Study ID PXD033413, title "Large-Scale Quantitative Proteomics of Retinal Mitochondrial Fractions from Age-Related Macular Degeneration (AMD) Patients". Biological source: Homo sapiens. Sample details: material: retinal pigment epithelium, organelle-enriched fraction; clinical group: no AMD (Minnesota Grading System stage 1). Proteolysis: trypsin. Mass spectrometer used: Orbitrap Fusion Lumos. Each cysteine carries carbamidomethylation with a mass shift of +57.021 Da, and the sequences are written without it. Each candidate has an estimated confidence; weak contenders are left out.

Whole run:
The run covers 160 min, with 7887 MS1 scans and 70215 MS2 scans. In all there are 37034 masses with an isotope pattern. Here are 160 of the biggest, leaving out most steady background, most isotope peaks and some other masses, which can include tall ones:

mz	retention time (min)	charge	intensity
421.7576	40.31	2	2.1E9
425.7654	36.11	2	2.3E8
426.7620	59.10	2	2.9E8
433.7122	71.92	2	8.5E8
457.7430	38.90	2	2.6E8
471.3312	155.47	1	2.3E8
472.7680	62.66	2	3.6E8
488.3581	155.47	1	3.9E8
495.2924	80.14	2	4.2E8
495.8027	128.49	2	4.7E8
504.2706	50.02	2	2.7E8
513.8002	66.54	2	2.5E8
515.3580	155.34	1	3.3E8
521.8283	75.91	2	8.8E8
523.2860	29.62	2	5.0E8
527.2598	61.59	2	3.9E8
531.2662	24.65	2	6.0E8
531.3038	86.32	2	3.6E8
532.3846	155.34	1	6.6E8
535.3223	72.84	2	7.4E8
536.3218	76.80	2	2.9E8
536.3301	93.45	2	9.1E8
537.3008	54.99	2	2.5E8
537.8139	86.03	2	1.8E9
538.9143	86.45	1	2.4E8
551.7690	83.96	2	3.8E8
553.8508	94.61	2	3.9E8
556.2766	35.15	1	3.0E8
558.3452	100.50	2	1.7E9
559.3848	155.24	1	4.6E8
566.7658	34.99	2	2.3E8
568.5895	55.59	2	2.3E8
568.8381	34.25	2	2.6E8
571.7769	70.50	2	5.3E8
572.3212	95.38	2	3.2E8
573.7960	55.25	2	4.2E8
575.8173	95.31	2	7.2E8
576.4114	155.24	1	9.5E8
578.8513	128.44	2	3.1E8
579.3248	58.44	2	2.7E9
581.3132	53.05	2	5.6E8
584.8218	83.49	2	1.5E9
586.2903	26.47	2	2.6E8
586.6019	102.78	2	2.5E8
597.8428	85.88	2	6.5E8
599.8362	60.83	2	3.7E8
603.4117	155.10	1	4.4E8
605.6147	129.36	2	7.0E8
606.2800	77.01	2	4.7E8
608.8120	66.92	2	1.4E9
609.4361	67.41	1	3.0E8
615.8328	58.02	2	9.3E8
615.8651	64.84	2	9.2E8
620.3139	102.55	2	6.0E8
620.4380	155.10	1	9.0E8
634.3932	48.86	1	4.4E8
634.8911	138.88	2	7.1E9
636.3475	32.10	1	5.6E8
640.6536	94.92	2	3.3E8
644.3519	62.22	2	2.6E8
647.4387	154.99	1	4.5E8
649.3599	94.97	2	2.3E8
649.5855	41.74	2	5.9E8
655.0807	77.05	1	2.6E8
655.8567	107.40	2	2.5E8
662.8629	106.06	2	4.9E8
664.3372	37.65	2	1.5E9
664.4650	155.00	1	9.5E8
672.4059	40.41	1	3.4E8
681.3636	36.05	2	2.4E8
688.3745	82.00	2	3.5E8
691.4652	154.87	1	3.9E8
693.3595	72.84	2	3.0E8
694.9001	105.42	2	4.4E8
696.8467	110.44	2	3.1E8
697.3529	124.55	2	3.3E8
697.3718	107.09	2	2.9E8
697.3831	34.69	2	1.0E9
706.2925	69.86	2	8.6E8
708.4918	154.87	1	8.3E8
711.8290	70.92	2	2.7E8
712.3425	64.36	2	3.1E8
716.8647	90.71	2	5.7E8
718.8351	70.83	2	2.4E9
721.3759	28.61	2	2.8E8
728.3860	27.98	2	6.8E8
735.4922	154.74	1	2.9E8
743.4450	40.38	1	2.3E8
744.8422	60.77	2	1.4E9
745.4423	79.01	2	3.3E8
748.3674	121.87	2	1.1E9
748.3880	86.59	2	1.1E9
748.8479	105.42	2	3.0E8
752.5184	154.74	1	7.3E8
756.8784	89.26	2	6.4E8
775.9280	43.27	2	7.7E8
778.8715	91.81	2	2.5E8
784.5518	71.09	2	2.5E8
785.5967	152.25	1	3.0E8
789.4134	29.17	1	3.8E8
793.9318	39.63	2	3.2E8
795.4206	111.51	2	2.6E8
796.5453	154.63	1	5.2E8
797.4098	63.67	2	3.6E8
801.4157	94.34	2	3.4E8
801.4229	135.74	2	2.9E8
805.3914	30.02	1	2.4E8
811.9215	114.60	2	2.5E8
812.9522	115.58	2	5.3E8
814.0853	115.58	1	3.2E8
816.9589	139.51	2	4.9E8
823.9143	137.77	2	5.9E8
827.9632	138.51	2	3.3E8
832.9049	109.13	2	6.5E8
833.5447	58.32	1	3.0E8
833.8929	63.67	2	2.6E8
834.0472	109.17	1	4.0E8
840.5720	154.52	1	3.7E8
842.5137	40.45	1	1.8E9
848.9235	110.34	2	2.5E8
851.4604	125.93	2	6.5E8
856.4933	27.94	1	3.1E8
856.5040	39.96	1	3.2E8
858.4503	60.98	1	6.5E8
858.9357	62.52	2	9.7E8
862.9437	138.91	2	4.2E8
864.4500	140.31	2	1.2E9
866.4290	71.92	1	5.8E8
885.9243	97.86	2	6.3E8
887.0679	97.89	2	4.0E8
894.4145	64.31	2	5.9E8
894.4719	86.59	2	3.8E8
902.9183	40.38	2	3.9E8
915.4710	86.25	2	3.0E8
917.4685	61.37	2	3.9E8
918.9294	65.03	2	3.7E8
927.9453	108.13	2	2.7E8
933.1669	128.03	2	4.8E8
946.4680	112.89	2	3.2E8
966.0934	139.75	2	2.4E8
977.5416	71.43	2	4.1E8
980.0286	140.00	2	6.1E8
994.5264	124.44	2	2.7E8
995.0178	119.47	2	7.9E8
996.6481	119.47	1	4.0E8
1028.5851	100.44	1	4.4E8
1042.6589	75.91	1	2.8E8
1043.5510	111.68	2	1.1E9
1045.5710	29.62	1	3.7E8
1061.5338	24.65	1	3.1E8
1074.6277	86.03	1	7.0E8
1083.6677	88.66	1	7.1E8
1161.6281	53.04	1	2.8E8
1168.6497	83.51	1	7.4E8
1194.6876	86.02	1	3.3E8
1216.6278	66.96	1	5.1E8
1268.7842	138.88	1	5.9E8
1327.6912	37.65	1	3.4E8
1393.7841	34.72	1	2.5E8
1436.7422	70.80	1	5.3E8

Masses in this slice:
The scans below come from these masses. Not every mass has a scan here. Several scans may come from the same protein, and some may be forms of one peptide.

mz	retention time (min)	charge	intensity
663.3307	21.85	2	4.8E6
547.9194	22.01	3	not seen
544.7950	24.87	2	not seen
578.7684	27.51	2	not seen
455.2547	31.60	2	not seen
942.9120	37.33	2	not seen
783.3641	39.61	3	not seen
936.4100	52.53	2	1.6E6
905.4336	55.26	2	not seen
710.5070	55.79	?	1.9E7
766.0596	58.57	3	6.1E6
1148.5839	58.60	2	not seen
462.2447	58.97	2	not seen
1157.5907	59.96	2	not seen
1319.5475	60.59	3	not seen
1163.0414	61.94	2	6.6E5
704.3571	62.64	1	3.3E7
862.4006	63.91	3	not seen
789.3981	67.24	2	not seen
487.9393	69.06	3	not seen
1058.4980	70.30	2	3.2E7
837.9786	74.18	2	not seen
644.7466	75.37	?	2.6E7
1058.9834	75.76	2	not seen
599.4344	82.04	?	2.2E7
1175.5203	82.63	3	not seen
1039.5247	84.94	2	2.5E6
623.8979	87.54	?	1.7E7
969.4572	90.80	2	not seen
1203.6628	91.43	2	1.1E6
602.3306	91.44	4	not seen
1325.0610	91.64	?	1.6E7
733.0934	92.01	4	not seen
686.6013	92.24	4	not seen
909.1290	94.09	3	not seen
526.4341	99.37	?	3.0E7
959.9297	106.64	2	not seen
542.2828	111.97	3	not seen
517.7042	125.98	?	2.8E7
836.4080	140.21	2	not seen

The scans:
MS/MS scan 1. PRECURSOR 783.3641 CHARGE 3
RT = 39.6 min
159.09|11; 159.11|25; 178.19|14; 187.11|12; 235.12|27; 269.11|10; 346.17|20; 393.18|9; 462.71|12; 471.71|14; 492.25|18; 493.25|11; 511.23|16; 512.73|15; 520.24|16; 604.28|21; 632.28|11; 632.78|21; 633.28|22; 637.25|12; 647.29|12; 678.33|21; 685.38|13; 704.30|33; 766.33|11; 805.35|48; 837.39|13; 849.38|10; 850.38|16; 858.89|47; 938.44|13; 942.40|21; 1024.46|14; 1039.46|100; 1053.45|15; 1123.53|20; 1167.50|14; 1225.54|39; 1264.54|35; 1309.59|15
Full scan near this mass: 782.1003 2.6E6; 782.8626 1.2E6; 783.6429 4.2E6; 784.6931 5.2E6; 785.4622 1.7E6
Peak labels: 159.09 is imm W | 235.12 is int HP | 346.17 is b3-H2O+ | 393.18 is int HPGT | 462.71 is y8-H2O++ | 471.71 is y8++ | 492.25 is int PGTHV | 511.23 is y9-H2O++ | 512.73 is b9++ | 520.24 is y9++ | 604.28 is y10-H2O++ | 632.28 is b5+ | 647.29 is y5+ | 678.33 is int PGTHVW | 704.30 is y6+ | 805.35 is y7+ | 850.38 is y15-NH3++ | 858.89 is y15++ | 942.40 is y8+ | 1024.46 is b9+ | 1039.46 is y9+ | 1123.53 is b10+ | 1225.54 is y10+ | 1309.59 is b11+
Peptide candidates:
1) YSIMHPGTHVWPHTGPTNCR [90%]
Protein: Aspartyl/asparaginyl beta-hydroxylase (ASPH, Q12797)

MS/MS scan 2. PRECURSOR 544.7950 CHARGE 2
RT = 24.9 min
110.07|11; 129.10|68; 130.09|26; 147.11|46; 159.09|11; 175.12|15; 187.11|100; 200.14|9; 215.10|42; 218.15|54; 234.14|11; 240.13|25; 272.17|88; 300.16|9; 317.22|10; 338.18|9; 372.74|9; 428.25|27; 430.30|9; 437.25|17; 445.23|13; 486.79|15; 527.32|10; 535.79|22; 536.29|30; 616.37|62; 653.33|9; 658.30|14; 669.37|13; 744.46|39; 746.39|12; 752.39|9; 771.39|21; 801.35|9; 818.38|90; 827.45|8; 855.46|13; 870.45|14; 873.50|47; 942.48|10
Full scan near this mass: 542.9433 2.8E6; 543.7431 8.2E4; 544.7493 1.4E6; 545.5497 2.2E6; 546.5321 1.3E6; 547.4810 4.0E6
Peak labels: 129.10 is y1-H2O+ | 130.09 is y1-NH3+ | 147.11 is y1+ | 159.09 is imm W | 234.14 is y2+ | 535.79 is precursor-H2O++ | 536.29 is precursor-NH3++ | 669.37 is b6+ | 746.39 is y6+ | 827.45 is y7-H2O+ | 855.46 is b7+ | 942.48 is b8+
Peptide candidates:
1) SRVPQTWSK [95%]
Protein: Inactive phospholipase D5 (PLD5, Q8N7P1)
Likely also present: DVEKGELVAK/2 at m/z 544.30, with 215.10 is b2+ | 218.15 is y2+ | 317.22 is y3+ | 430.30 is y4+ | 616.37 is y6+ | 658.30 is b6+ | 744.46 is y7+ | 771.39 is b7+

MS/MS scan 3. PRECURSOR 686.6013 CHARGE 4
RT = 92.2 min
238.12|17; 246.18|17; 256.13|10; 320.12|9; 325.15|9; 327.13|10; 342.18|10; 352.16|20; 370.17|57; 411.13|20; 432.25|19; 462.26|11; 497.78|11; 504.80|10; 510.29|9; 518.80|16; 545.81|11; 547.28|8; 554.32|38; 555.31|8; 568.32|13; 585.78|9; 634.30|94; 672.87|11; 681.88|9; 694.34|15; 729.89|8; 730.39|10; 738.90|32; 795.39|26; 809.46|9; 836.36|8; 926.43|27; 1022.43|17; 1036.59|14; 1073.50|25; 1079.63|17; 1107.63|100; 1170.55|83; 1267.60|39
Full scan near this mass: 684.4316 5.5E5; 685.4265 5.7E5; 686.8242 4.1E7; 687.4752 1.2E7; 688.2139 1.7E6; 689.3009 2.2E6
Peak labels: 238.12 is int PGT-H2O | 246.18 is y2+ | 256.13 is int PGT | 320.12 is int FDG | 342.18 is int PPF | 370.17 is int PGTN | 432.25 is y4+ | 462.26 is b8++ | 510.29 is b9-NH3++ | 518.80 is b9++ | 545.81 is b10-NH3++ | 547.28 is y5+ | 554.32 is b10++ | 568.32 is b5+ | 585.78 is y10++ | 634.30 is y11++ | 672.87 is b13-H2O++ | 681.88 is b13++ | 694.34 is y6+ | 729.89 is b14-H2O++ | 730.39 is b14-NH3++ | 738.90 is b14++ | 795.39 is y7+ | 809.46 is b7+ | 926.43 is y8+ | 1036.59 is b9+ | 1073.50 is y9+ | 1079.63 is a10+ | 1107.63 is b10+ | 1170.55 is y10+ | 1267.60 is y11+
Peptide candidates:
1) RKPADLQNLAPGTNPPFMTFDGEVK [99%]
Protein: Chloride intracellular channel protein 6 (CLIC6, Q96NY7)

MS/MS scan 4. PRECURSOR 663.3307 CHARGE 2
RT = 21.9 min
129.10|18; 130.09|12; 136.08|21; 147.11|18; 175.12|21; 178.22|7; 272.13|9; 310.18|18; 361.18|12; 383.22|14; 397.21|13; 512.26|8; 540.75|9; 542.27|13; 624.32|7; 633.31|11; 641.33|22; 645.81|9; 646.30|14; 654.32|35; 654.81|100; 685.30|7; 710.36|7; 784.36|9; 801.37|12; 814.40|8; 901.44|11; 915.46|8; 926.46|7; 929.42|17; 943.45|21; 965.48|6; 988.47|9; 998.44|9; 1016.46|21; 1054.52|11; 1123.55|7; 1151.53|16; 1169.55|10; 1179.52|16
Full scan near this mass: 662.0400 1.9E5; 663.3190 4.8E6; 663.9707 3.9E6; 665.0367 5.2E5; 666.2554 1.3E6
Peak labels: 175.12 is y1+ | 272.13 is b2+ | 383.22 is y3+ | 512.26 is y4+ | 540.75 is b9++ | 654.81 is precursor-NH3++ | 814.40 is b7+ | 926.46 is y8+ | 943.45 is b8+ | 1054.52 is y9+ | 1123.55 is a10+ | 1151.53 is b10+ | 1169.55 is y10+
Peptide candidates:
1) RDQALTEEHAR [99%]
Protein: Alpha-actinin-1 (ACTN1, P12814)
Likely also present: QRQEVCQSYK/2 at m/z 663.32, with 147.11 is y1+ | 310.18 is y2+ | 397.21 is y3+ | 542.27 is b4+ | 641.33 is b5+ | 784.36 is y6+ | 929.42 is b7+ | 1016.46 is b8+ | 1179.52 is b9+

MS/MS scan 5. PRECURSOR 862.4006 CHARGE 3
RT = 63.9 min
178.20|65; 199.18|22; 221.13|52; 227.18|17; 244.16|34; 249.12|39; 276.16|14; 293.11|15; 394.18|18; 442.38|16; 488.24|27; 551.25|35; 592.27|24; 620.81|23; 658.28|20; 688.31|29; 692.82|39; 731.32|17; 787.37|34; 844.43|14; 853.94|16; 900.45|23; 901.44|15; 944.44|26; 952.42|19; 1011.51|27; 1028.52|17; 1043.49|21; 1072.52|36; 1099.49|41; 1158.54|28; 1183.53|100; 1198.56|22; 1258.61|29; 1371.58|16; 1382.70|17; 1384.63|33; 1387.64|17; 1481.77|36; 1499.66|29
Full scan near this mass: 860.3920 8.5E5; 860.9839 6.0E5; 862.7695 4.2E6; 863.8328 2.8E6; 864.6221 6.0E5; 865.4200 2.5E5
Peak labels: 551.25 is y5+ | 688.31 is y6+ | 787.37 is y7+ | 952.42 is b10+ | 1028.52 is y9+ | 1099.49 is b11+ | 1198.56 is b12+ | 1258.61 is y11+
Peptide candidates:
1) GIDSEGHAANFVETEQIVHYN(-17.03)GSK [35%]
Protein: Phosphatidylinositol-3-phosphatase SAC1 (SACM1L, Q9NTJ5), if the peptide is right

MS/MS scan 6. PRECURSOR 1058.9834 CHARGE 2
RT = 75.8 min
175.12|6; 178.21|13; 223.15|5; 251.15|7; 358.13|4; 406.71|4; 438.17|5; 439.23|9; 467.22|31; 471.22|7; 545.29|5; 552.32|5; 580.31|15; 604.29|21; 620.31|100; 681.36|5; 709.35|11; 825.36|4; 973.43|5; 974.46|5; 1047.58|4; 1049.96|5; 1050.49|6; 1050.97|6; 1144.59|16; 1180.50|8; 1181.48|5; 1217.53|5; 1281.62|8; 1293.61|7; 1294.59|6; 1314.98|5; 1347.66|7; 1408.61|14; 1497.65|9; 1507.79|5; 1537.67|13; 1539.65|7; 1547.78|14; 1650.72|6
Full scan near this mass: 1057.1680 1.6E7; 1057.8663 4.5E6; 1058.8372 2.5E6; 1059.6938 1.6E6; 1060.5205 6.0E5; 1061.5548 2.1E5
Peak labels: 175.12 is y1+ | 223.15 is int LH-CO | 251.15 is int LH | 439.23 is a4+ | 467.22 is b4+ | 580.31 is b5+ | 620.31 is y5+ | 681.36 is a6+ | 709.35 is b6+ | 1049.96 is precursor-H2O++ | 1050.49 is precursor-NH3++ | 1181.48 is y10+ | 1294.59 is y11+ | 1408.61 is y12+ | 1497.65 is b13+ | 1537.67 is y13+ | 1650.72 is y14+
Peptide candidates:
1) SELHIENLN(+0.98)MEADPGQYR [60%]
2) SELHIEN(+0.98)LNMEADPGQYR [15%]
Protein: Basigin (BSG, P35613), if the peptide is right

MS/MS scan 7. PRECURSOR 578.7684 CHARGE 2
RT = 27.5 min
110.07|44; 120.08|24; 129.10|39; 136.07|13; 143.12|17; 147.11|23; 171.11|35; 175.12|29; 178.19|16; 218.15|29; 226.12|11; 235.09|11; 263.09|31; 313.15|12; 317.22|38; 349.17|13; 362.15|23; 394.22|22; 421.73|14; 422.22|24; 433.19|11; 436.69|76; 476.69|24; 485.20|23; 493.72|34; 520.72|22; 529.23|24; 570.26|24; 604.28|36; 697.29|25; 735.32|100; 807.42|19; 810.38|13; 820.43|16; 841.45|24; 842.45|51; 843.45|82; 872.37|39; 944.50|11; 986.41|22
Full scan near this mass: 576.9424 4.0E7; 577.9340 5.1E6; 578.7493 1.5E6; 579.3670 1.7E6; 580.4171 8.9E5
Peak labels: 110.07 is imm H | 120.08 is imm F | 143.12 is a2+ | 171.11 is b2+ | 175.12 is y1+ | 436.69 is y7++ | 485.20 is y8-NH3++ | 493.72 is y8++ | 520.72 is y9-NH3++ | 529.23 is y9++ | 570.26 is precursor-NH3++ | 604.28 is y5+ | 735.32 is y6+ | 872.37 is y7+ | 986.41 is y8+
Peptide candidates:
1) VANHMD(-18.01)GFQR [85%]
Protein: Phosphatidylinositol-3-phosphatase SAC1 (SACM1L, Q9NTJ5)

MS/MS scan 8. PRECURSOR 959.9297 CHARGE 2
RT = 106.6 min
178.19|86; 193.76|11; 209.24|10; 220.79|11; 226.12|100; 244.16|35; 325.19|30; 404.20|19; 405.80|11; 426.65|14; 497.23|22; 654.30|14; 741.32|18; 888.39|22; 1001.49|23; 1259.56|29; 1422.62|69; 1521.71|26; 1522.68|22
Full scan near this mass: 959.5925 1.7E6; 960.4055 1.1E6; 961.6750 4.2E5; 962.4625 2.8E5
Peak labels: 226.12 is int PQ | 244.16 is y2+ | 325.19 is int PQV | 404.20 is y3+ | 497.23 is b5+ | 654.30 is y5+ | 741.32 is y6+ | 888.39 is y7+ | 1259.56 is y10+ | 1422.62 is y11+
Peptide candidates:
1) GDPQVYEELFSYSCPK [99%]
Protein: Eukaryotic translation initiation factor 3 subunit L (EIF3L, Q9Y262)

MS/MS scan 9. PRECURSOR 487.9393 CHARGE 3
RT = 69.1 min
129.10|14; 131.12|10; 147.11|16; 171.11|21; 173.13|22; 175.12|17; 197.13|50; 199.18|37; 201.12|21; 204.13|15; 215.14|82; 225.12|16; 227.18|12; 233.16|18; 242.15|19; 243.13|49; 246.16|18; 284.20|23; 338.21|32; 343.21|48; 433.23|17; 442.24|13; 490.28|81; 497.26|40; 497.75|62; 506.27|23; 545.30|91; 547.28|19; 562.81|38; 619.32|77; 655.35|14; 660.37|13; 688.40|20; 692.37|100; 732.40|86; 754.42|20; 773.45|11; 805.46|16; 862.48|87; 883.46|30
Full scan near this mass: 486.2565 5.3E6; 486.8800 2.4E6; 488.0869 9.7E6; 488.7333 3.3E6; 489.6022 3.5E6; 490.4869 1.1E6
Peak labels: 129.10 is y1-H2O+ | 147.11 is y1+ | 197.13 is a2+ | 225.12 is b2+ | 338.21 is b3+ | 433.23 is y7-H2O++ | 442.24 is y7++ | 497.26 is y8-H2O++ | 497.75 is y8-NH3++ | 506.27 is y8++ | 562.81 is y9++ | 655.35 is y5+ | 754.42 is y6+ | 883.46 is y7+
Peptide candidates:
1) (-17.03)-QLLLQEVENHKK [99%]
Protein: Vesicle transport protein SEC20 (BNIP1, Q12981)

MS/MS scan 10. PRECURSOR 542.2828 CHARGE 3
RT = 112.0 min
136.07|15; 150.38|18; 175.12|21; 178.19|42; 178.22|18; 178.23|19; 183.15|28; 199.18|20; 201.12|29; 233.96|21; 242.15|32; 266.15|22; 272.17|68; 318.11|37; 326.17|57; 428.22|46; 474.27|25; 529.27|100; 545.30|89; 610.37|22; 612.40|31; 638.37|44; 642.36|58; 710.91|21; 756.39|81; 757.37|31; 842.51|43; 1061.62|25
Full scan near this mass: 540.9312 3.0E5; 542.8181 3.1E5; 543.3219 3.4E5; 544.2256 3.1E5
Peak labels: 175.12 is y1+ | 272.17 is y2+ | 318.11 is b3+ | 326.17 is int PLD | 529.27 is y4+ | 642.36 is y5+ | 756.39 is y6+
Peptide candidates:
1) MGELPLDINIQEPR [90%]
Protein: Sideroflexin-3 (SFXN3, Q9BWM7)

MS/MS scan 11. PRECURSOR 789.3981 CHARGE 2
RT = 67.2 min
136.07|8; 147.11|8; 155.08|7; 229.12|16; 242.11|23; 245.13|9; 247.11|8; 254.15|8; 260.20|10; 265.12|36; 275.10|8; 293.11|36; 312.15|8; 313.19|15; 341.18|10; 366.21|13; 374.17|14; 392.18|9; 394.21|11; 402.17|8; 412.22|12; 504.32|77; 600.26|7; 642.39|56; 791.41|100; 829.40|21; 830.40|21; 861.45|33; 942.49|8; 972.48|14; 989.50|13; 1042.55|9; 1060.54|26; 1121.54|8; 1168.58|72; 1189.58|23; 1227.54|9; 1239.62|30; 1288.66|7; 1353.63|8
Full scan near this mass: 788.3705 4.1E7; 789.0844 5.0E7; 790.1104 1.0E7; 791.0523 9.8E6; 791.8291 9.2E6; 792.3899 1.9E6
Peak labels: nothing assigned
Peptide candidates: unidentified

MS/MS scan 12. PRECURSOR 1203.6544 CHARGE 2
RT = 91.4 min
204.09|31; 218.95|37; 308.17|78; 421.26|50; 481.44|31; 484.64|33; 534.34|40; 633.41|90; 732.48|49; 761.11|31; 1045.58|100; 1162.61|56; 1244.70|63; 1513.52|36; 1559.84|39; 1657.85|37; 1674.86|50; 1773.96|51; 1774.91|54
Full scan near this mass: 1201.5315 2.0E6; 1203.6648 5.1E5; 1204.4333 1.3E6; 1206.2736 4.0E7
Peak labels: 308.17 is b3+ | 421.26 is b4+ | 534.34 is b5+ | 633.41 is b6+ | 732.48 is b7+ | 1045.58 is y9+ | 1162.61 is b11+ | 1244.70 is y11+ | 1559.84 is b15+ | 1674.86 is y15+
Peptide candidates:
1) LGHILVVDEADKAPTNVTCILK [90%]
Protein: von Willebrand factor A domain-containing protein 8 (VWA8, A3KMH1)

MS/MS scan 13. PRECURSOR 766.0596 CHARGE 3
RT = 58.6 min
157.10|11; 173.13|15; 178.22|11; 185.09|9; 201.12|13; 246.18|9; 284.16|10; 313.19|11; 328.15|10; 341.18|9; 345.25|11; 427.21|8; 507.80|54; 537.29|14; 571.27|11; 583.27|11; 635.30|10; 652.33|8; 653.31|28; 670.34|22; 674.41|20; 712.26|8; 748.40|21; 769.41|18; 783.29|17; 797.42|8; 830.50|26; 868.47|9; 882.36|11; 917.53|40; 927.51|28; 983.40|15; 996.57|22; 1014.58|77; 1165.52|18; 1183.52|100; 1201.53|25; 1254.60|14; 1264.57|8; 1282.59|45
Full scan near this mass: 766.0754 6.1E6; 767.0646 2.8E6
Peak labels: 157.10 is int GV | 173.13 is y3++ | 185.09 is int PS | 201.12 is b2+ | 246.18 is y2+ | 284.16 is b3-H2O+ | 341.18 is int VPSG | 345.25 is y3+ | 507.80 is y10++ | 571.27 is int PSGVTE | 674.41 is y6+ | 797.42 is b8+ | 830.50 is y8+ | 917.53 is y9+ | 996.57 is y10-H2O+ | 1014.58 is y10+ | 1165.52 is b12-H2O+ | 1183.52 is b12+ | 1254.60 is a13+ | 1264.57 is b13-H2O+ | 1282.59 is b13+
Peptide candidates:
1) VTTVASHTSD(-18.01)SDVPSGVTEVVVK [10%]
2) VTTVASHTSDSD(-18.01)VPSGVTEVVVK [10%]
3) VTTVASHTS(-18.01)DSDVPSGVTEVVVK [5%]
4) VTTVASHTSDS(-18.01)DVPSGVTEVVVK [5%]
Protein: Clusterin (CLU, P10909), if the peptide is right

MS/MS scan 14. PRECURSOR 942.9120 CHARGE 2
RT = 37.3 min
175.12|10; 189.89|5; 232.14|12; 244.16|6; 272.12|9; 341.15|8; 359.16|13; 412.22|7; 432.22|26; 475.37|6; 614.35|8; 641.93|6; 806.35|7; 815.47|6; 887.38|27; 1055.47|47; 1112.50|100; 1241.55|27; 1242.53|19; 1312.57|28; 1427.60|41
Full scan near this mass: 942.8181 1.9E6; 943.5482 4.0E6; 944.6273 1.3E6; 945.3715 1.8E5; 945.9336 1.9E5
Peak labels: 175.12 is y1+ | 232.14 is y2+ | 272.12 is b3+ | 341.15 is b4-H2O+ | 359.16 is b4+ | 432.22 is y4+ | 887.38 is y9+ | 1055.47 is b12+ | 1112.50 is y12+ | 1241.55 is y13+ | 1312.57 is y14+ | 1427.60 is y15+
Peptide candidates:
1) VGDSVDAEGPAGD(-18.01)SVDAEGR [35%]
2) VGDSVDAEGPAGDSVD(-18.01)AEGR [35%]
3) VGDSVDAEGPAGDS(-18.01)VDAEGR [15%]
Protein: Chloride intracellular channel protein 6 (CLIC6, Q96NY7)

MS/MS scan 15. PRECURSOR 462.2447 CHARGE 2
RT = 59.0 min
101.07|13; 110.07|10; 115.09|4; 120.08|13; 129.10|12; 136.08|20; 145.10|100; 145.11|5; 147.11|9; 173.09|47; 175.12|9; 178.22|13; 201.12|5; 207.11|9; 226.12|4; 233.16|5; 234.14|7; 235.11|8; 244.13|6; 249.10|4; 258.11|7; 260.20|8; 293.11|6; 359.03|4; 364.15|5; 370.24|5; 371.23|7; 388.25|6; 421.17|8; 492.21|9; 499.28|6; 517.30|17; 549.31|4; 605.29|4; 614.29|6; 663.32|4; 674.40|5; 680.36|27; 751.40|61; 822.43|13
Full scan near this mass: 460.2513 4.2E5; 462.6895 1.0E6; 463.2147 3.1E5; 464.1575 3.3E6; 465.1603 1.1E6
Peak labels: 101.07 is imm Q | 129.10 is y1-H2O+ | 136.08 is imm Y | 145.10 is a2+ | 147.11 is y1+ | 173.09 is b2+ | 207.11 is int AY-CO | 226.12 is b3-H2O+ | 235.11 is int AY | 244.13 is b3+ | 258.11 is int EQ | 260.20 is y2+ | 293.11 is int YE | 364.15 is int AYE | 370.24 is y3-H2O+ | 371.23 is y3-NH3+ | 388.25 is y3+ | 421.17 is int YEQ | 492.21 is int AYEQ | 499.28 is y4-H2O+ | 517.30 is y4+ | 680.36 is y5+ | 751.40 is y6+ | 822.43 is y7+
Peptide candidates:
1) TAAYEQLK [99%]
Protein: Phosphatidylinositol-3-phosphatase SAC1 (SACM1L, Q9NTJ5)

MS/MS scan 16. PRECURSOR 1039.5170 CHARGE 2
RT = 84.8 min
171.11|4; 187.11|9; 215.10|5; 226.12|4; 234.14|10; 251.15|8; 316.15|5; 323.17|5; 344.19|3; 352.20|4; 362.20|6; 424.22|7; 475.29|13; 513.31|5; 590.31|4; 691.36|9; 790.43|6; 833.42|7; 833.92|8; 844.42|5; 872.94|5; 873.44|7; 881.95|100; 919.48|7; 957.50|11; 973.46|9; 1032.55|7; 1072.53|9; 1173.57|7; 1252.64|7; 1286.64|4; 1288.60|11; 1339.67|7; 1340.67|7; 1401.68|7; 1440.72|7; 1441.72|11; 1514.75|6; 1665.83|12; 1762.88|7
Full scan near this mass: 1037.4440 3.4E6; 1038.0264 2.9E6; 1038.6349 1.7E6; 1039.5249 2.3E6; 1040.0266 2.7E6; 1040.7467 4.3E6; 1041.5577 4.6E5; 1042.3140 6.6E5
Peak labels: 187.11 is a2+ | 215.10 is b2+ | 226.12 is int PQ | 234.14 is y2+ | 316.15 is b3+ | 323.17 is int PPQ | 344.19 is y3-H2O+ | 362.20 is y3+ | 424.22 is int TPPQ | 475.29 is y4+ | 590.31 is y5+ | 691.36 is y6+ | 790.43 is y7+ | 833.42 is y15++ | 833.92 is y15++ isotope | 872.94 is y16-H2O++ | 873.44 is y16-H2O++ isotope | 881.95 is y16++ | 919.48 is y8+ | 1032.55 is y9+ | 1252.64 is y11+ | 1288.60 is b12+ | 1339.67 is y12+ | 1340.67 is y12+ isotope | 1440.72 is y13+ | 1441.72 is y13+ isotope | 1665.83 is y15+ | 1762.88 is y16+
Peptide candidates:
1) DVTPPQTSGYIEVTDLQSK [99%]
Protein: von Willebrand factor A domain-containing protein 8 (VWA8, A3KMH1)

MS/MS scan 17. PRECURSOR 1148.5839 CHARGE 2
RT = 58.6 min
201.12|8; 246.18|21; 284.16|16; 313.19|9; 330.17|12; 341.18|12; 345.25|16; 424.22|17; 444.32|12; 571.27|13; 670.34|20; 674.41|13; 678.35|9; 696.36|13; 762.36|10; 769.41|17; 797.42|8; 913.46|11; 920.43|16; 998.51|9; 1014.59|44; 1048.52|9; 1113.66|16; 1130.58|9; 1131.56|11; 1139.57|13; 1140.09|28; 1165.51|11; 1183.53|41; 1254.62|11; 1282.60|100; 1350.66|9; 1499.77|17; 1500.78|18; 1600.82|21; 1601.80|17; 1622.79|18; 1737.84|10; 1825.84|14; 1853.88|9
Peak labels: 201.12 is b2+ | 246.18 is y2+ | 284.16 is b3-H2O+ | 330.17 is int VTE | 341.18 is int VPSG | 345.25 is y3+ | 444.32 is y4+ | 571.27 is int PSGVTE | 674.41 is y6+ | 678.35 is b7-H2O+ | 696.36 is b7+ | 762.36 is b16++ | 797.42 is b8+ | 1014.59 is y10+ | 1048.52 is y21++ | 1113.66 is y11+ | 1139.57 is precursor-H2O++ | 1140.09 is precursor-NH3++ | 1165.51 is b12-H2O+ | 1183.53 is b12+ | 1282.60 is b13+ | 1499.77 is y15+ | 1500.78 is y15+ isotope | 1600.82 is y16+ | 1622.79 is b17+ | 1737.84 is y17+
Peptide candidates:
1) VTTVASHTSD(-18.01)SDVPSGVTEVVVK [30%]
2) VTTVASHTSDSD(-18.01)VPSGVTEVVVK [30%]
3) VTTVASHTS(-18.01)DSDVPSGVTEVVVK [15%]
4) VTTVASHTSDS(-18.01)DVPSGVTEVVVK [15%]
Protein: Clusterin (CLU, P10909)

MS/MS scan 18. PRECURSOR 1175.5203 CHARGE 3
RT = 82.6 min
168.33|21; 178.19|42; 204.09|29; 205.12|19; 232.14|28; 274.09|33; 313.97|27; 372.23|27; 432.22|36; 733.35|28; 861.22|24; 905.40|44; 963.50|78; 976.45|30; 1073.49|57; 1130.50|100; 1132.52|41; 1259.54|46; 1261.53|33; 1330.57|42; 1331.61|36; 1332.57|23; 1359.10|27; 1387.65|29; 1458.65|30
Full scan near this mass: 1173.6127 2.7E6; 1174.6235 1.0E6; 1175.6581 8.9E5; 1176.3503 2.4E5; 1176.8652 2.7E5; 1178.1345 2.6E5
Peak labels: 232.14 is y2+ | 432.22 is y4+ | 733.35 is y7+ | 905.40 is y9+ | 976.45 is y10+ | 1073.49 is y11+ | 1130.50 is y12+ | 1259.54 is y13+ | 1330.57 is y14+ | 1458.65 is y15+
Peptide candidates:
1) SVDAEGPAGDSVDAEGPLGDNIQAEGPAGDSVDAEGR [90%]
Protein: Chloride intracellular channel protein 6 (CLIC6, Q96NY7)

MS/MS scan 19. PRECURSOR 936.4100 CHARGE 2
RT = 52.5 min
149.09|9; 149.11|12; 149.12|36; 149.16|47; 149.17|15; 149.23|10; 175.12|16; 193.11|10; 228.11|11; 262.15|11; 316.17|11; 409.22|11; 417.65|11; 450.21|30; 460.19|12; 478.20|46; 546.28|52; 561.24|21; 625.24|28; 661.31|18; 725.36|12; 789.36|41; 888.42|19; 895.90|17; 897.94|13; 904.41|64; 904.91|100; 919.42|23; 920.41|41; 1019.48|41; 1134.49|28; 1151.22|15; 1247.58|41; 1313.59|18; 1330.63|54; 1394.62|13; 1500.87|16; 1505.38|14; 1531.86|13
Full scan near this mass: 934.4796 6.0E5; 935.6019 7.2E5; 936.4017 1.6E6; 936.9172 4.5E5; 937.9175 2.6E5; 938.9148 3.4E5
Peak labels: 175.12 is y1+ | 262.15 is y2+ | 409.22 is y3+ | 450.21 is a4+ | 460.19 is b4-H2O+ | 478.20 is b4+ | 546.28 is y4+ | 561.24 is b5-CH4SO+ | 625.24 is b5+ | 661.31 is y5+ | 789.36 is y6+ | 888.42 is b8-CH4SO+ | 904.41 is precursor-CH4SO++ | 904.91 is precursor-CH4SO++ isotope | 920.41 is y7+ | 1019.48 is y8+ | 1134.49 is y9+ | 1247.58 is y10+ | 1330.63 is y11-CH4SO+ | 1394.62 is y11+
Peptide candidates:
1) (-17.03)-QQTHM(+15.99)LDVMQDHFSR [99%]
Protein: Clusterin (CLU, P10909)

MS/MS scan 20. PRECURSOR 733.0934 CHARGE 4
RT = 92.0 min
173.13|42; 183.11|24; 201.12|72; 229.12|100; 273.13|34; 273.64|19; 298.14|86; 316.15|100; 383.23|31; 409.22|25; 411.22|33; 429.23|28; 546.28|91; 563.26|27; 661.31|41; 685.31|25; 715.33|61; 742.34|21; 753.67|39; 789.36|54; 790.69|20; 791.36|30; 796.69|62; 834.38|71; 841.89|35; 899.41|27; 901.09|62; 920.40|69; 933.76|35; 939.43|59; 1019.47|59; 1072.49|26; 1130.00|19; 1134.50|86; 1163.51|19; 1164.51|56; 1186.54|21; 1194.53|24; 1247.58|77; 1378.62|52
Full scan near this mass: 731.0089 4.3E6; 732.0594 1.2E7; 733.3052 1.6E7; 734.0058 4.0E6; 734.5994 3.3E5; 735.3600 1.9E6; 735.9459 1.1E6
Compared with scan 19, this peptide measures about 1057.54 Da heavier. Recurring here: scan 19's y3+, y4+, y5+, y6+, y7+, y8+, y9+ and y10+.
Peak labels: 201.12 is a2+ | 229.12 is b2+ | 273.64 is y4++ | 298.14 is b3-H2O+ | 316.15 is b3+ | 409.22 is y3+ | 411.22 is b4-H2O+ | 429.23 is b4+ | 546.28 is y4+ | 661.31 is y5+ | 715.33 is y17+++ | 753.67 is y18+++ | 789.36 is y6+ | 796.69 is y19+++ | 834.38 is y20+++ | 841.89 is b14++ | 901.09 is y22+++ | 920.40 is y7+ | 939.43 is y23+++ | 1019.47 is y8+ | 1072.49 is y17++ | 1130.00 is y18++ | 1134.50 is y9+ | 1194.53 is y19++ | 1247.58 is y10+ | 1378.62 is y11+
Peptide candidates:
1) IDSLLEN(+0.98)DRQQTHMLDVMQDHFSR [80%]
2) IDSLLENDR(+0.98)QQTHMLDVMQDHFSR [10%]
Protein: Clusterin (CLU, P10909)

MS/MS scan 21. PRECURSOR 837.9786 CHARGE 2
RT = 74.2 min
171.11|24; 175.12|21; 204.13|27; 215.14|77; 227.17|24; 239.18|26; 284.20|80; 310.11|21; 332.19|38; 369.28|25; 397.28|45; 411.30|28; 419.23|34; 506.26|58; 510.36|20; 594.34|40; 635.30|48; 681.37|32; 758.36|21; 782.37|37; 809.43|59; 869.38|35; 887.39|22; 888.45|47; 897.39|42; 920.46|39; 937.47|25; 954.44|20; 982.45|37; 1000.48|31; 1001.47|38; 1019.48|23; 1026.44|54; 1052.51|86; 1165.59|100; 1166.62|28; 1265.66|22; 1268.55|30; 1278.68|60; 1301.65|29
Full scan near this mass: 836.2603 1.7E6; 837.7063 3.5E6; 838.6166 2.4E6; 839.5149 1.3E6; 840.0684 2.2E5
Peak labels: 171.11 is b2+ | 284.20 is b3+ | 369.28 is a4+ | 397.28 is b4+ | 411.30 is int ALLL | 510.36 is b5+ | 594.34 is y6+ | 681.37 is y7+ | 809.43 is y9+ | 920.46 is y10-NH3+ | 1052.51 is y11+ | 1165.59 is y12+ | 1278.68 is y13+
Peptide candidates:
1) VALLLLDQGASPHAAAK [99%]
Protein: Ankyrin-3 (ANK3, Q12955)
Likely also present: EIETYHNLLEGGQEDFESSGAGK/3 at m/z 837.38, with 204.13 is y2+ | 332.19 is y4+ | 419.23 is y5+ | 506.26 is y6+ | 635.30 is y7+ | 782.37 is y8+ | 887.39 is b7+ | 897.39 is y9+ | 1000.48 is b8+ | 1026.44 is y10+

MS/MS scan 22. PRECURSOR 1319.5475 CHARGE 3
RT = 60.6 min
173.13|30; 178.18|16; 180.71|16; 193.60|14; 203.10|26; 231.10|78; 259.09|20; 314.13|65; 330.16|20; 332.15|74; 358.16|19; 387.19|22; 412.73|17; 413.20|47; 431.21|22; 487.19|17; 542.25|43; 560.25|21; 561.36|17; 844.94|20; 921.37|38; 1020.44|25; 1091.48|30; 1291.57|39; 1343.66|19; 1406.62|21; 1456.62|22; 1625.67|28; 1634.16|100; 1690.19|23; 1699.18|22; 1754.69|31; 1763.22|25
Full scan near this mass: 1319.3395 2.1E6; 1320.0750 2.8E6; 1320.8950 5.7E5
Peak labels: nothing assigned
Peptide candidates: none found

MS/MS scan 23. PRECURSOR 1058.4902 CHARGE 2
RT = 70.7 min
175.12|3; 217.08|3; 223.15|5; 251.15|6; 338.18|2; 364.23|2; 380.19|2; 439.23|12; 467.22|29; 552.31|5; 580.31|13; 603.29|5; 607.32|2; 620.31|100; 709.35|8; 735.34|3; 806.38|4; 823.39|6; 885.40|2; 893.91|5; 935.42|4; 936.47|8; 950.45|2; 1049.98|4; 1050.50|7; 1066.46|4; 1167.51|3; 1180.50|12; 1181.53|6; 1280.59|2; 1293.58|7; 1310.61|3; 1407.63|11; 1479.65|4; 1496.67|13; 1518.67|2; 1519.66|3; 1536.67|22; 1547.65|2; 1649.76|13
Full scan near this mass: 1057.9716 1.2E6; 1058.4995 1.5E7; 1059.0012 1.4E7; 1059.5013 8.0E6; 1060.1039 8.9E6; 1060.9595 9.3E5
Peak labels: 175.12 is y1+ | 217.08 is b2+ | 223.15 is int LH-CO | 251.15 is int LH | 338.18 is y2+ | 364.23 is int LHI | 380.19 is int ELH | 439.23 is a4+ | 467.22 is b4+ | 552.31 is a5+ | 580.31 is b5+ | 603.29 is y5-NH3+ | 620.31 is y5+ | 709.35 is b6+ | 735.34 is y6+ | 806.38 is y7+ | 823.39 is b7+ | 885.40 is y15-NH3++ | 893.91 is y15++ | 935.42 is y8+ | 936.47 is b8+ | 950.45 is y16++ | 1049.98 is precursor-NH3++ | 1066.46 is y9+ | 1180.50 is y10+ | 1293.58 is y11+ | 1310.61 is b11+ | 1407.63 is y12+ | 1479.65 is b13-NH3+ | 1496.67 is b13+ | 1518.67 is y13-H2O+ | 1519.66 is y13-NH3+ | 1536.67 is y13+ | 1649.76 is y14+
Peptide candidates:
1) SELHIENLNMEADPGQYR [99%]
Protein: Basigin (BSG, P35613)

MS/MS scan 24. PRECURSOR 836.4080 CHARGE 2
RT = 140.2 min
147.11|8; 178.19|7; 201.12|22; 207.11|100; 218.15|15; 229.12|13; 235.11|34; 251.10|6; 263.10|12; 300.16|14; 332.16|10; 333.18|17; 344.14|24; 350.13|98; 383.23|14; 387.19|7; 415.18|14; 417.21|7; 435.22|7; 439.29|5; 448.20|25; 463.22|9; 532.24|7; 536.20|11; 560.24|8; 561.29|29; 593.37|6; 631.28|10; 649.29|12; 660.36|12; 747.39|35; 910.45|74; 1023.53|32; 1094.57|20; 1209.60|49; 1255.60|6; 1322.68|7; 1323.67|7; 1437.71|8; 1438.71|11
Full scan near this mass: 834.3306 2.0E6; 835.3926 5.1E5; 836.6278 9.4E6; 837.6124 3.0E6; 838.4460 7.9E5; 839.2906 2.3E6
Peak labels: 147.11 is y1+ | 201.12 is y2-NH3+ | 207.11 is a2+ | 218.15 is y2+ | 229.12 is int DI | 235.11 is b2+ | 251.10 is int YS | 263.10 is int FD | 300.16 is int IDA | 333.18 is y3+ | 344.14 is int DID | 350.13 is b3+ | 415.18 is int DIDA | 435.22 is a4+ | 448.20 is y4+ | 463.22 is b4+ | 560.24 is b5-H2O+ | 561.29 is y5+ | 649.29 is b6+ | 660.36 is y6+ | 747.39 is y7+ | 910.45 is y8+ | 1023.53 is y9+ | 1094.57 is y10+ | 1209.60 is y11+ | 1322.68 is y12+ | 1437.71 is y13+ | 1438.71 is y13+ isotope
Peptide candidates:
1) SFDIDAIYSVIDDAK [99%]
Protein: Inactive phospholipase D5 (PLD5, Q8N7P1)

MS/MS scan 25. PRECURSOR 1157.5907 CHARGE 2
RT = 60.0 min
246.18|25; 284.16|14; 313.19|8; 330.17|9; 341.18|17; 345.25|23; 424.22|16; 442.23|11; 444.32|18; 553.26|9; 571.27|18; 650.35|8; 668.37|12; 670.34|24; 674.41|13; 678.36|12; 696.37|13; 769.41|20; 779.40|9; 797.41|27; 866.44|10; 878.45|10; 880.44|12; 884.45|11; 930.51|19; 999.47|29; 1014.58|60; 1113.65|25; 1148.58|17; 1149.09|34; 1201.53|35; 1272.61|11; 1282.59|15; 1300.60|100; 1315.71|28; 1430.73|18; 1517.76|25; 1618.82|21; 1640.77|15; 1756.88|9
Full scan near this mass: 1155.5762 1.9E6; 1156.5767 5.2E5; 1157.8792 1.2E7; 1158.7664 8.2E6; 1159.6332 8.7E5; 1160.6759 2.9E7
Peak labels: 246.18 is y2+ | 284.16 is b3-H2O+ | 330.17 is int VTE | 341.18 is int VPSG | 345.25 is y3+ | 442.23 is int PSGVT | 444.32 is y4+ | 571.27 is int PSGVTE | 668.37 is a7+ | 674.41 is y6+ | 678.36 is b7-H2O+ | 696.37 is b7+ | 779.40 is b8-H2O+ | 797.41 is b8+ | 866.44 is b9-H2O+ | 878.45 is y17++ | 884.45 is b9+ | 999.47 is b10+ | 1014.58 is y10+ | 1113.65 is y11+ | 1148.58 is precursor-H2O++ | 1149.09 is precursor-NH3++ | 1201.53 is b12+ | 1272.61 is a13+ | 1282.59 is b13-H2O+ | 1300.60 is b13+ | 1315.71 is y13+ | 1430.73 is y14+ | 1517.76 is y15+ | 1618.82 is y16+ | 1640.77 is b17+
Peptide candidates:
1) VTTVASHTSDSDVPSGVTEVVVK [99%]
Protein: Clusterin (CLU, P10909)

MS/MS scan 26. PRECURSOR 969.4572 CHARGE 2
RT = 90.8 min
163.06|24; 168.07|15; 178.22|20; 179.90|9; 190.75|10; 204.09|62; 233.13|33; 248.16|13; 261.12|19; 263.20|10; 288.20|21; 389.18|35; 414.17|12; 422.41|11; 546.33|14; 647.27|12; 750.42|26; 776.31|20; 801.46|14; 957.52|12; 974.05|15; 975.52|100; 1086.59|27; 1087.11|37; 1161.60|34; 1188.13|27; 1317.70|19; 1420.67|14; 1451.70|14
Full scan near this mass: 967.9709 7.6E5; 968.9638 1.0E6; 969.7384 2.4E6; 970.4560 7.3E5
Peak labels: nothing assigned
Peptide candidates: no peptide assigned

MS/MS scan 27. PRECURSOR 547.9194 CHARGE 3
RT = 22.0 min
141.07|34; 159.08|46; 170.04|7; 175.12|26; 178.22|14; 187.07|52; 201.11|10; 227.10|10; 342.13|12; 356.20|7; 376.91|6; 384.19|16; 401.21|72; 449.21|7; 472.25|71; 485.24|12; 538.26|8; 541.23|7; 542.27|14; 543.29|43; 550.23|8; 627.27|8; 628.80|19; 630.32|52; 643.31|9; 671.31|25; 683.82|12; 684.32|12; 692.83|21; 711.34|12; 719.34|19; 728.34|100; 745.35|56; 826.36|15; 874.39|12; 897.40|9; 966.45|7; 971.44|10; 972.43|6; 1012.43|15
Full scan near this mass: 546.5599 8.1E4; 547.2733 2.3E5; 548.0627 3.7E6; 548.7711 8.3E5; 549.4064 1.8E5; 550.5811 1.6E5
Peak labels: 159.08 is a2+ | 175.12 is y1+ | 187.07 is b2+ | 201.11 is y3++ | 227.10 is int EP | 342.13 is int PED | 384.19 is y3-NH3+ | 401.21 is y3+ | 449.21 is b8++ | 472.25 is y4+ | 485.24 is int EAQR | 541.23 is b10-H2O++ | 542.27 is b5+ | 543.29 is y5+ | 550.23 is b10++ | 628.80 is y11++ | 630.32 is y6+ | 643.31 is a6+ | 671.31 is b6+ | 683.82 is y12-H2O++ | 684.32 is y12-H2O++ isotope | 692.83 is y12++ | 719.34 is y13-H2O++ | 728.34 is y13++ | 745.35 is y7+ | 874.39 is y8+ | 897.40 is b8+ | 971.44 is y9+ | 1012.43 is b9+
Peptide candidates:
1) GEAQREPEDSAAPER [99%]
Protein: Chloride intracellular channel protein 6 (CLIC6, Q96NY7)

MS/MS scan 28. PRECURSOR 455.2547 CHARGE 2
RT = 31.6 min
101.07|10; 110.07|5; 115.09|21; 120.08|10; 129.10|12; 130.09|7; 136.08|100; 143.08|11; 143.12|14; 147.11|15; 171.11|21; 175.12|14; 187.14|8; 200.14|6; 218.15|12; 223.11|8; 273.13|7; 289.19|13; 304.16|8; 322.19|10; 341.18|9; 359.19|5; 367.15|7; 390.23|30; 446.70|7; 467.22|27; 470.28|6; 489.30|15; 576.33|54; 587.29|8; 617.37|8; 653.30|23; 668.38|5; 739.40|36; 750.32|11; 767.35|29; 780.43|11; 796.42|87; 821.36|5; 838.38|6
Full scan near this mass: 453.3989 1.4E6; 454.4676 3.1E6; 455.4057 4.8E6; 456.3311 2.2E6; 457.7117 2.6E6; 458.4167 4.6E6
Peak labels: 115.09 is int AA-CO | 129.10 is y1-H2O+ | 130.09 is y1-NH3+ | 136.08 is imm Y | 143.08 is int AA | 143.12 is a2+ | 147.11 is y1+ | 171.11 is b2+ | 200.14 is y2-H2O+ | 218.15 is y2+ | 289.19 is y3+ | 359.19 is int SVTA | 390.23 is y4+ | 489.30 is y5+ | 576.33 is y6+ | 739.40 is y7+ | 796.42 is y8+
Peptide candidates:
1) LGYSVTAAK [99%]
Protein: Sideroflexin-3 (SFXN3, Q9BWM7)

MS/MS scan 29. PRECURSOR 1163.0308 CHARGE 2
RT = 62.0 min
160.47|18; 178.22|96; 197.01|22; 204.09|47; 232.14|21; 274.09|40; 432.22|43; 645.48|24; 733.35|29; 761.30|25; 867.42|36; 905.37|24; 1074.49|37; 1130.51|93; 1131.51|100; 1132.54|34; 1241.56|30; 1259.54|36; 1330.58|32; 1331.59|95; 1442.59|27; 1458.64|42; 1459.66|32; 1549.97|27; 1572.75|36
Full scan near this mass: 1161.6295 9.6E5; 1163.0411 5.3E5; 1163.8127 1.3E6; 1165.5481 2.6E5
Relative to scan 18, this peptide measures about 1199.49 Da lighter. The peaks in common include that scan's y2+, y4+, y7+, y12+, y13+, y14+ and y15+.
Peak labels: 232.14 is y2+ | 432.22 is y4+ | 733.35 is y7+ | 867.42 is b9+ | 1130.51 is y12+ | 1131.51 is y12+ isotope | 1241.56 is y13-H2O+ | 1259.54 is y13+ | 1330.58 is y14+ | 1458.64 is y15+ | 1459.66 is b16-H2O+
Peptide candidates:
1) AEGPLGDNIQAEGPAGDSVDAEGR [90%]
Protein: Chloride intracellular channel protein 6 (CLIC6, Q96NY7)

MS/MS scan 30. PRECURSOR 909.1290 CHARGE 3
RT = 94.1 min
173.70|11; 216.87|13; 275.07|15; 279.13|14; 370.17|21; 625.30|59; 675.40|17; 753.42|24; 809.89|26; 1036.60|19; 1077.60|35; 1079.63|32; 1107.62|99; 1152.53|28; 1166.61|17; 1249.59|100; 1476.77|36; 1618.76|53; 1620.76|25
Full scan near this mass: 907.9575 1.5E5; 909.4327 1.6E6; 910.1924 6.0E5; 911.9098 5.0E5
Peak labels: 370.17 is int PGTN | 625.30 is y11++ | 809.89 is y15++ | 1036.60 is b9+ | 1079.63 is a10+ | 1107.62 is b10+ | 1152.53 is y10+ | 1249.59 is y11+ | 1476.77 is b14+ | 1618.76 is y15+
Peptide candidates:
1) RKPADLQNLAPGTNPPFMTFD(-18.01)GEVK [20%]
2) RKPADLQNLAPGTNPPFMT(-18.01)FDGEVK [15%]
Protein: Chloride intracellular channel protein 6 (CLIC6, Q96NY7), if the peptide is right

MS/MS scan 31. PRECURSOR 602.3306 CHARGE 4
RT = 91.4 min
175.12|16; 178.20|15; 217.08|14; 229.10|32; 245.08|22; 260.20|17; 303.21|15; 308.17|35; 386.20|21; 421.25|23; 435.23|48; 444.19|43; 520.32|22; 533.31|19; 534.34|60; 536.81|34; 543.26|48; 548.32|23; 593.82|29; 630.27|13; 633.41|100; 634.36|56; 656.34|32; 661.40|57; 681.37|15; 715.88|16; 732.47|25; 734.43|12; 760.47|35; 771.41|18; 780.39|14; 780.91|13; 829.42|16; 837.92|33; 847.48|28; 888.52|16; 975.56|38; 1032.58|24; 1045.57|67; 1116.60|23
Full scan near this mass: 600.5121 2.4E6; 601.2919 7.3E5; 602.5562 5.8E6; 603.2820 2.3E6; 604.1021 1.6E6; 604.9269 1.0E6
Same neutral mass as scan 12, at another charge and at about the same time. Shared peaks include scan 12's b3+, b4+, b5+, b6+, b7+ and y9+.
Peak labels: 217.08 is int DE-CO | 245.08 is int DE | 260.20 is y2+ | 308.17 is b3+ | 386.20 is int ADKA | 421.25 is b4+ | 533.31 is y4+ | 534.34 is b5+ | 633.41 is b6+ | 634.36 is y5+ | 681.37 is b13++ | 715.88 is y13++ | 732.47 is b7+ | 771.41 is b15-H2O++ | 780.39 is y14++ | 829.42 is y15-NH3++ | 837.92 is y15++ | 847.48 is y7+ | 1045.57 is y9+ | 1116.60 is y10+
Peptide candidates:
1) LGHILVVDEADKAPTNVTCILK [99%]
Protein: von Willebrand factor A domain-containing protein 8 (VWA8, A3KMH1)

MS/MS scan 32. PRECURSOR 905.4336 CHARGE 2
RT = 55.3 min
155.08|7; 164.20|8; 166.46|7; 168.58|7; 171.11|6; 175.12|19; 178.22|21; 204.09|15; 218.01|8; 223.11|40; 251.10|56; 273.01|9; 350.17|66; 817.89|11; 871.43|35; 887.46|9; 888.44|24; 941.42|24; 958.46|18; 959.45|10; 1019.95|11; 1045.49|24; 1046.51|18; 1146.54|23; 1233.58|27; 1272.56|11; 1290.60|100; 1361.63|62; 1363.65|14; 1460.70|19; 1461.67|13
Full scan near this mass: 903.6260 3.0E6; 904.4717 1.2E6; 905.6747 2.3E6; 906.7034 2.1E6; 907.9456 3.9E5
Peak labels: 171.11 is int VA | 175.12 is y1+ | 223.11 is a2+ | 251.10 is b2+ | 350.17 is b3+ | 871.43 is y7+ | 958.46 is y8+ | 1045.49 is y9+ | 1146.54 is y10+ | 1233.58 is y11+ | 1290.60 is y12+ | 1361.63 is y13+ | 1460.70 is y14+
Peptide candidates:
1) SYVVAGSTSSPSVSYYR [99%]
Protein: Phosphoinositide 3-kinase regulatory subunit 4 (PIK3R4, Q99570)

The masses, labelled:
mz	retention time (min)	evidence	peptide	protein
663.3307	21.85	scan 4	RDQALTEEHAR	ACTN1
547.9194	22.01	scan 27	GEAQREPEDSAAPER	CLIC6
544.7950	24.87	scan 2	SRVPQTWSK	PLD5
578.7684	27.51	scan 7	VANHMD(-18.01)GFQR	SACM1L
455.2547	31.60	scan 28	LGYSVTAAK	SFXN3
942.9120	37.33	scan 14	VGDSVDAEGPAGD(-18.01)SVDAEGR (site uncertain)	CLIC6
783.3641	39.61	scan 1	YSIMHPGTHVWPHTGPTNCR	ASPH
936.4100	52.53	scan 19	(-17.03)-QQTHM(+15.99)LDVMQDHFSR	CLU
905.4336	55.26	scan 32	SYVVAGSTSSPSVSYYR	PIK3R4
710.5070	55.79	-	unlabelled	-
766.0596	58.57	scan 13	VTTVASHTSD(-18.01)SDVPSGVTEVVVK (only a guess)	CLU, if the peptide is right
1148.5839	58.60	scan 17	VTTVASHTSD(-18.01)SDVPSGVTEVVVK (site uncertain)	CLU
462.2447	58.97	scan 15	TAAYEQLK	SACM1L
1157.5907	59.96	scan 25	VTTVASHTSDSDVPSGVTEVVVK	CLU
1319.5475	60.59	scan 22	unlabelled	-
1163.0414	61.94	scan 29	AEGPLGDNIQAEGPAGDSVDAEGR	CLIC6
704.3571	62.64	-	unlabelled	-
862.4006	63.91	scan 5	GIDSEGHAANFVETEQIVHYN(-17.03)GSK (only a guess)	SACM1L, if the peptide is right
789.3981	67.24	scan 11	unlabelled	-
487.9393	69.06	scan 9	(-17.03)-QLLLQEVENHKK	BNIP1
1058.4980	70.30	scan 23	SELHIENLNMEADPGQYR	BSG
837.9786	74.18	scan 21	VALLLLDQGASPHAAAK	ANK3
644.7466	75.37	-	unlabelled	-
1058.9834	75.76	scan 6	SELHIENLN(+0.98)MEADPGQYR (uncertain)	BSG, if the peptide is right
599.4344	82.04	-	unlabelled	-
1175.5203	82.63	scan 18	SVDAEGPAGDSVDAEGPLGDNIQAEGPAGDSVDAEGR	CLIC6
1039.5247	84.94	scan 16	DVTPPQTSGYIEVTDLQSK	VWA8
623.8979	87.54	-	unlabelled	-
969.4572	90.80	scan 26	unlabelled	-
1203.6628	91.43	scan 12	LGHILVVDEADKAPTNVTCILK	VWA8
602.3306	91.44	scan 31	LGHILVVDEADKAPTNVTCILK	VWA8
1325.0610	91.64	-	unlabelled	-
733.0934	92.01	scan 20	IDSLLEN(+0.98)DRQQTHMLDVMQDHFSR (site uncertain)	CLU
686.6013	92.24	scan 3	RKPADLQNLAPGTNPPFMTFDGEVK	CLIC6
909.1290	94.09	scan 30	RKPADLQNLAPGTNPPFMTFD(-18.01)GEVK (only a guess)	CLIC6, if the peptide is right
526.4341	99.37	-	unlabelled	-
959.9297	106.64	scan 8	GDPQVYEELFSYSCPK	EIF3L
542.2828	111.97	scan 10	MGELPLDINIQEPR	SFXN3
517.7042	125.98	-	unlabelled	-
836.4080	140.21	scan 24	SFDIDAIYSVIDDAK	PLD5

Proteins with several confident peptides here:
- Scans 2 and 24: 2 peptides of Inactive phospholipase D5 (PLD5, Q8N7P1). These scans cover residues 277-285 and 323-337 of its 536 residues.
- Scans 3, 14, 18, 27 and 29: 5 peptides of Chloride intracellular channel protein 6 (CLIC6, Q96NY7). These scans cover residues 123-137, 189-245 and 513-537 of its 704 residues. Scan 30 may belong here too.
- Scans 7 and 15: 2 peptides of Phosphatidylinositol-3-phosphatase SAC1 (SACM1L, Q9NTJ5). These scans cover residues 3-10 and 281-290 of its 587 residues. Scan 5 may belong here too.
- Scans 10 and 28: 2 peptides of Sideroflexin-3 (SFXN3, Q9BWM7). These scans cover residues 1-14 and 214-222 of its 321 residues.
- Scans 12, 16 and 31: 2 peptides of von Willebrand factor A domain-containing protein 8 (VWA8, A3KMH1). These scans cover residues 840-861 and 1443-1461 of its 1905 residues.
- Scans 17, 19, 20 and 25: 3 peptides of Clusterin (CLU, P10909). These scans cover residues 159-182 and 386-408 of its 449 residues. Scan 13 may belong here too.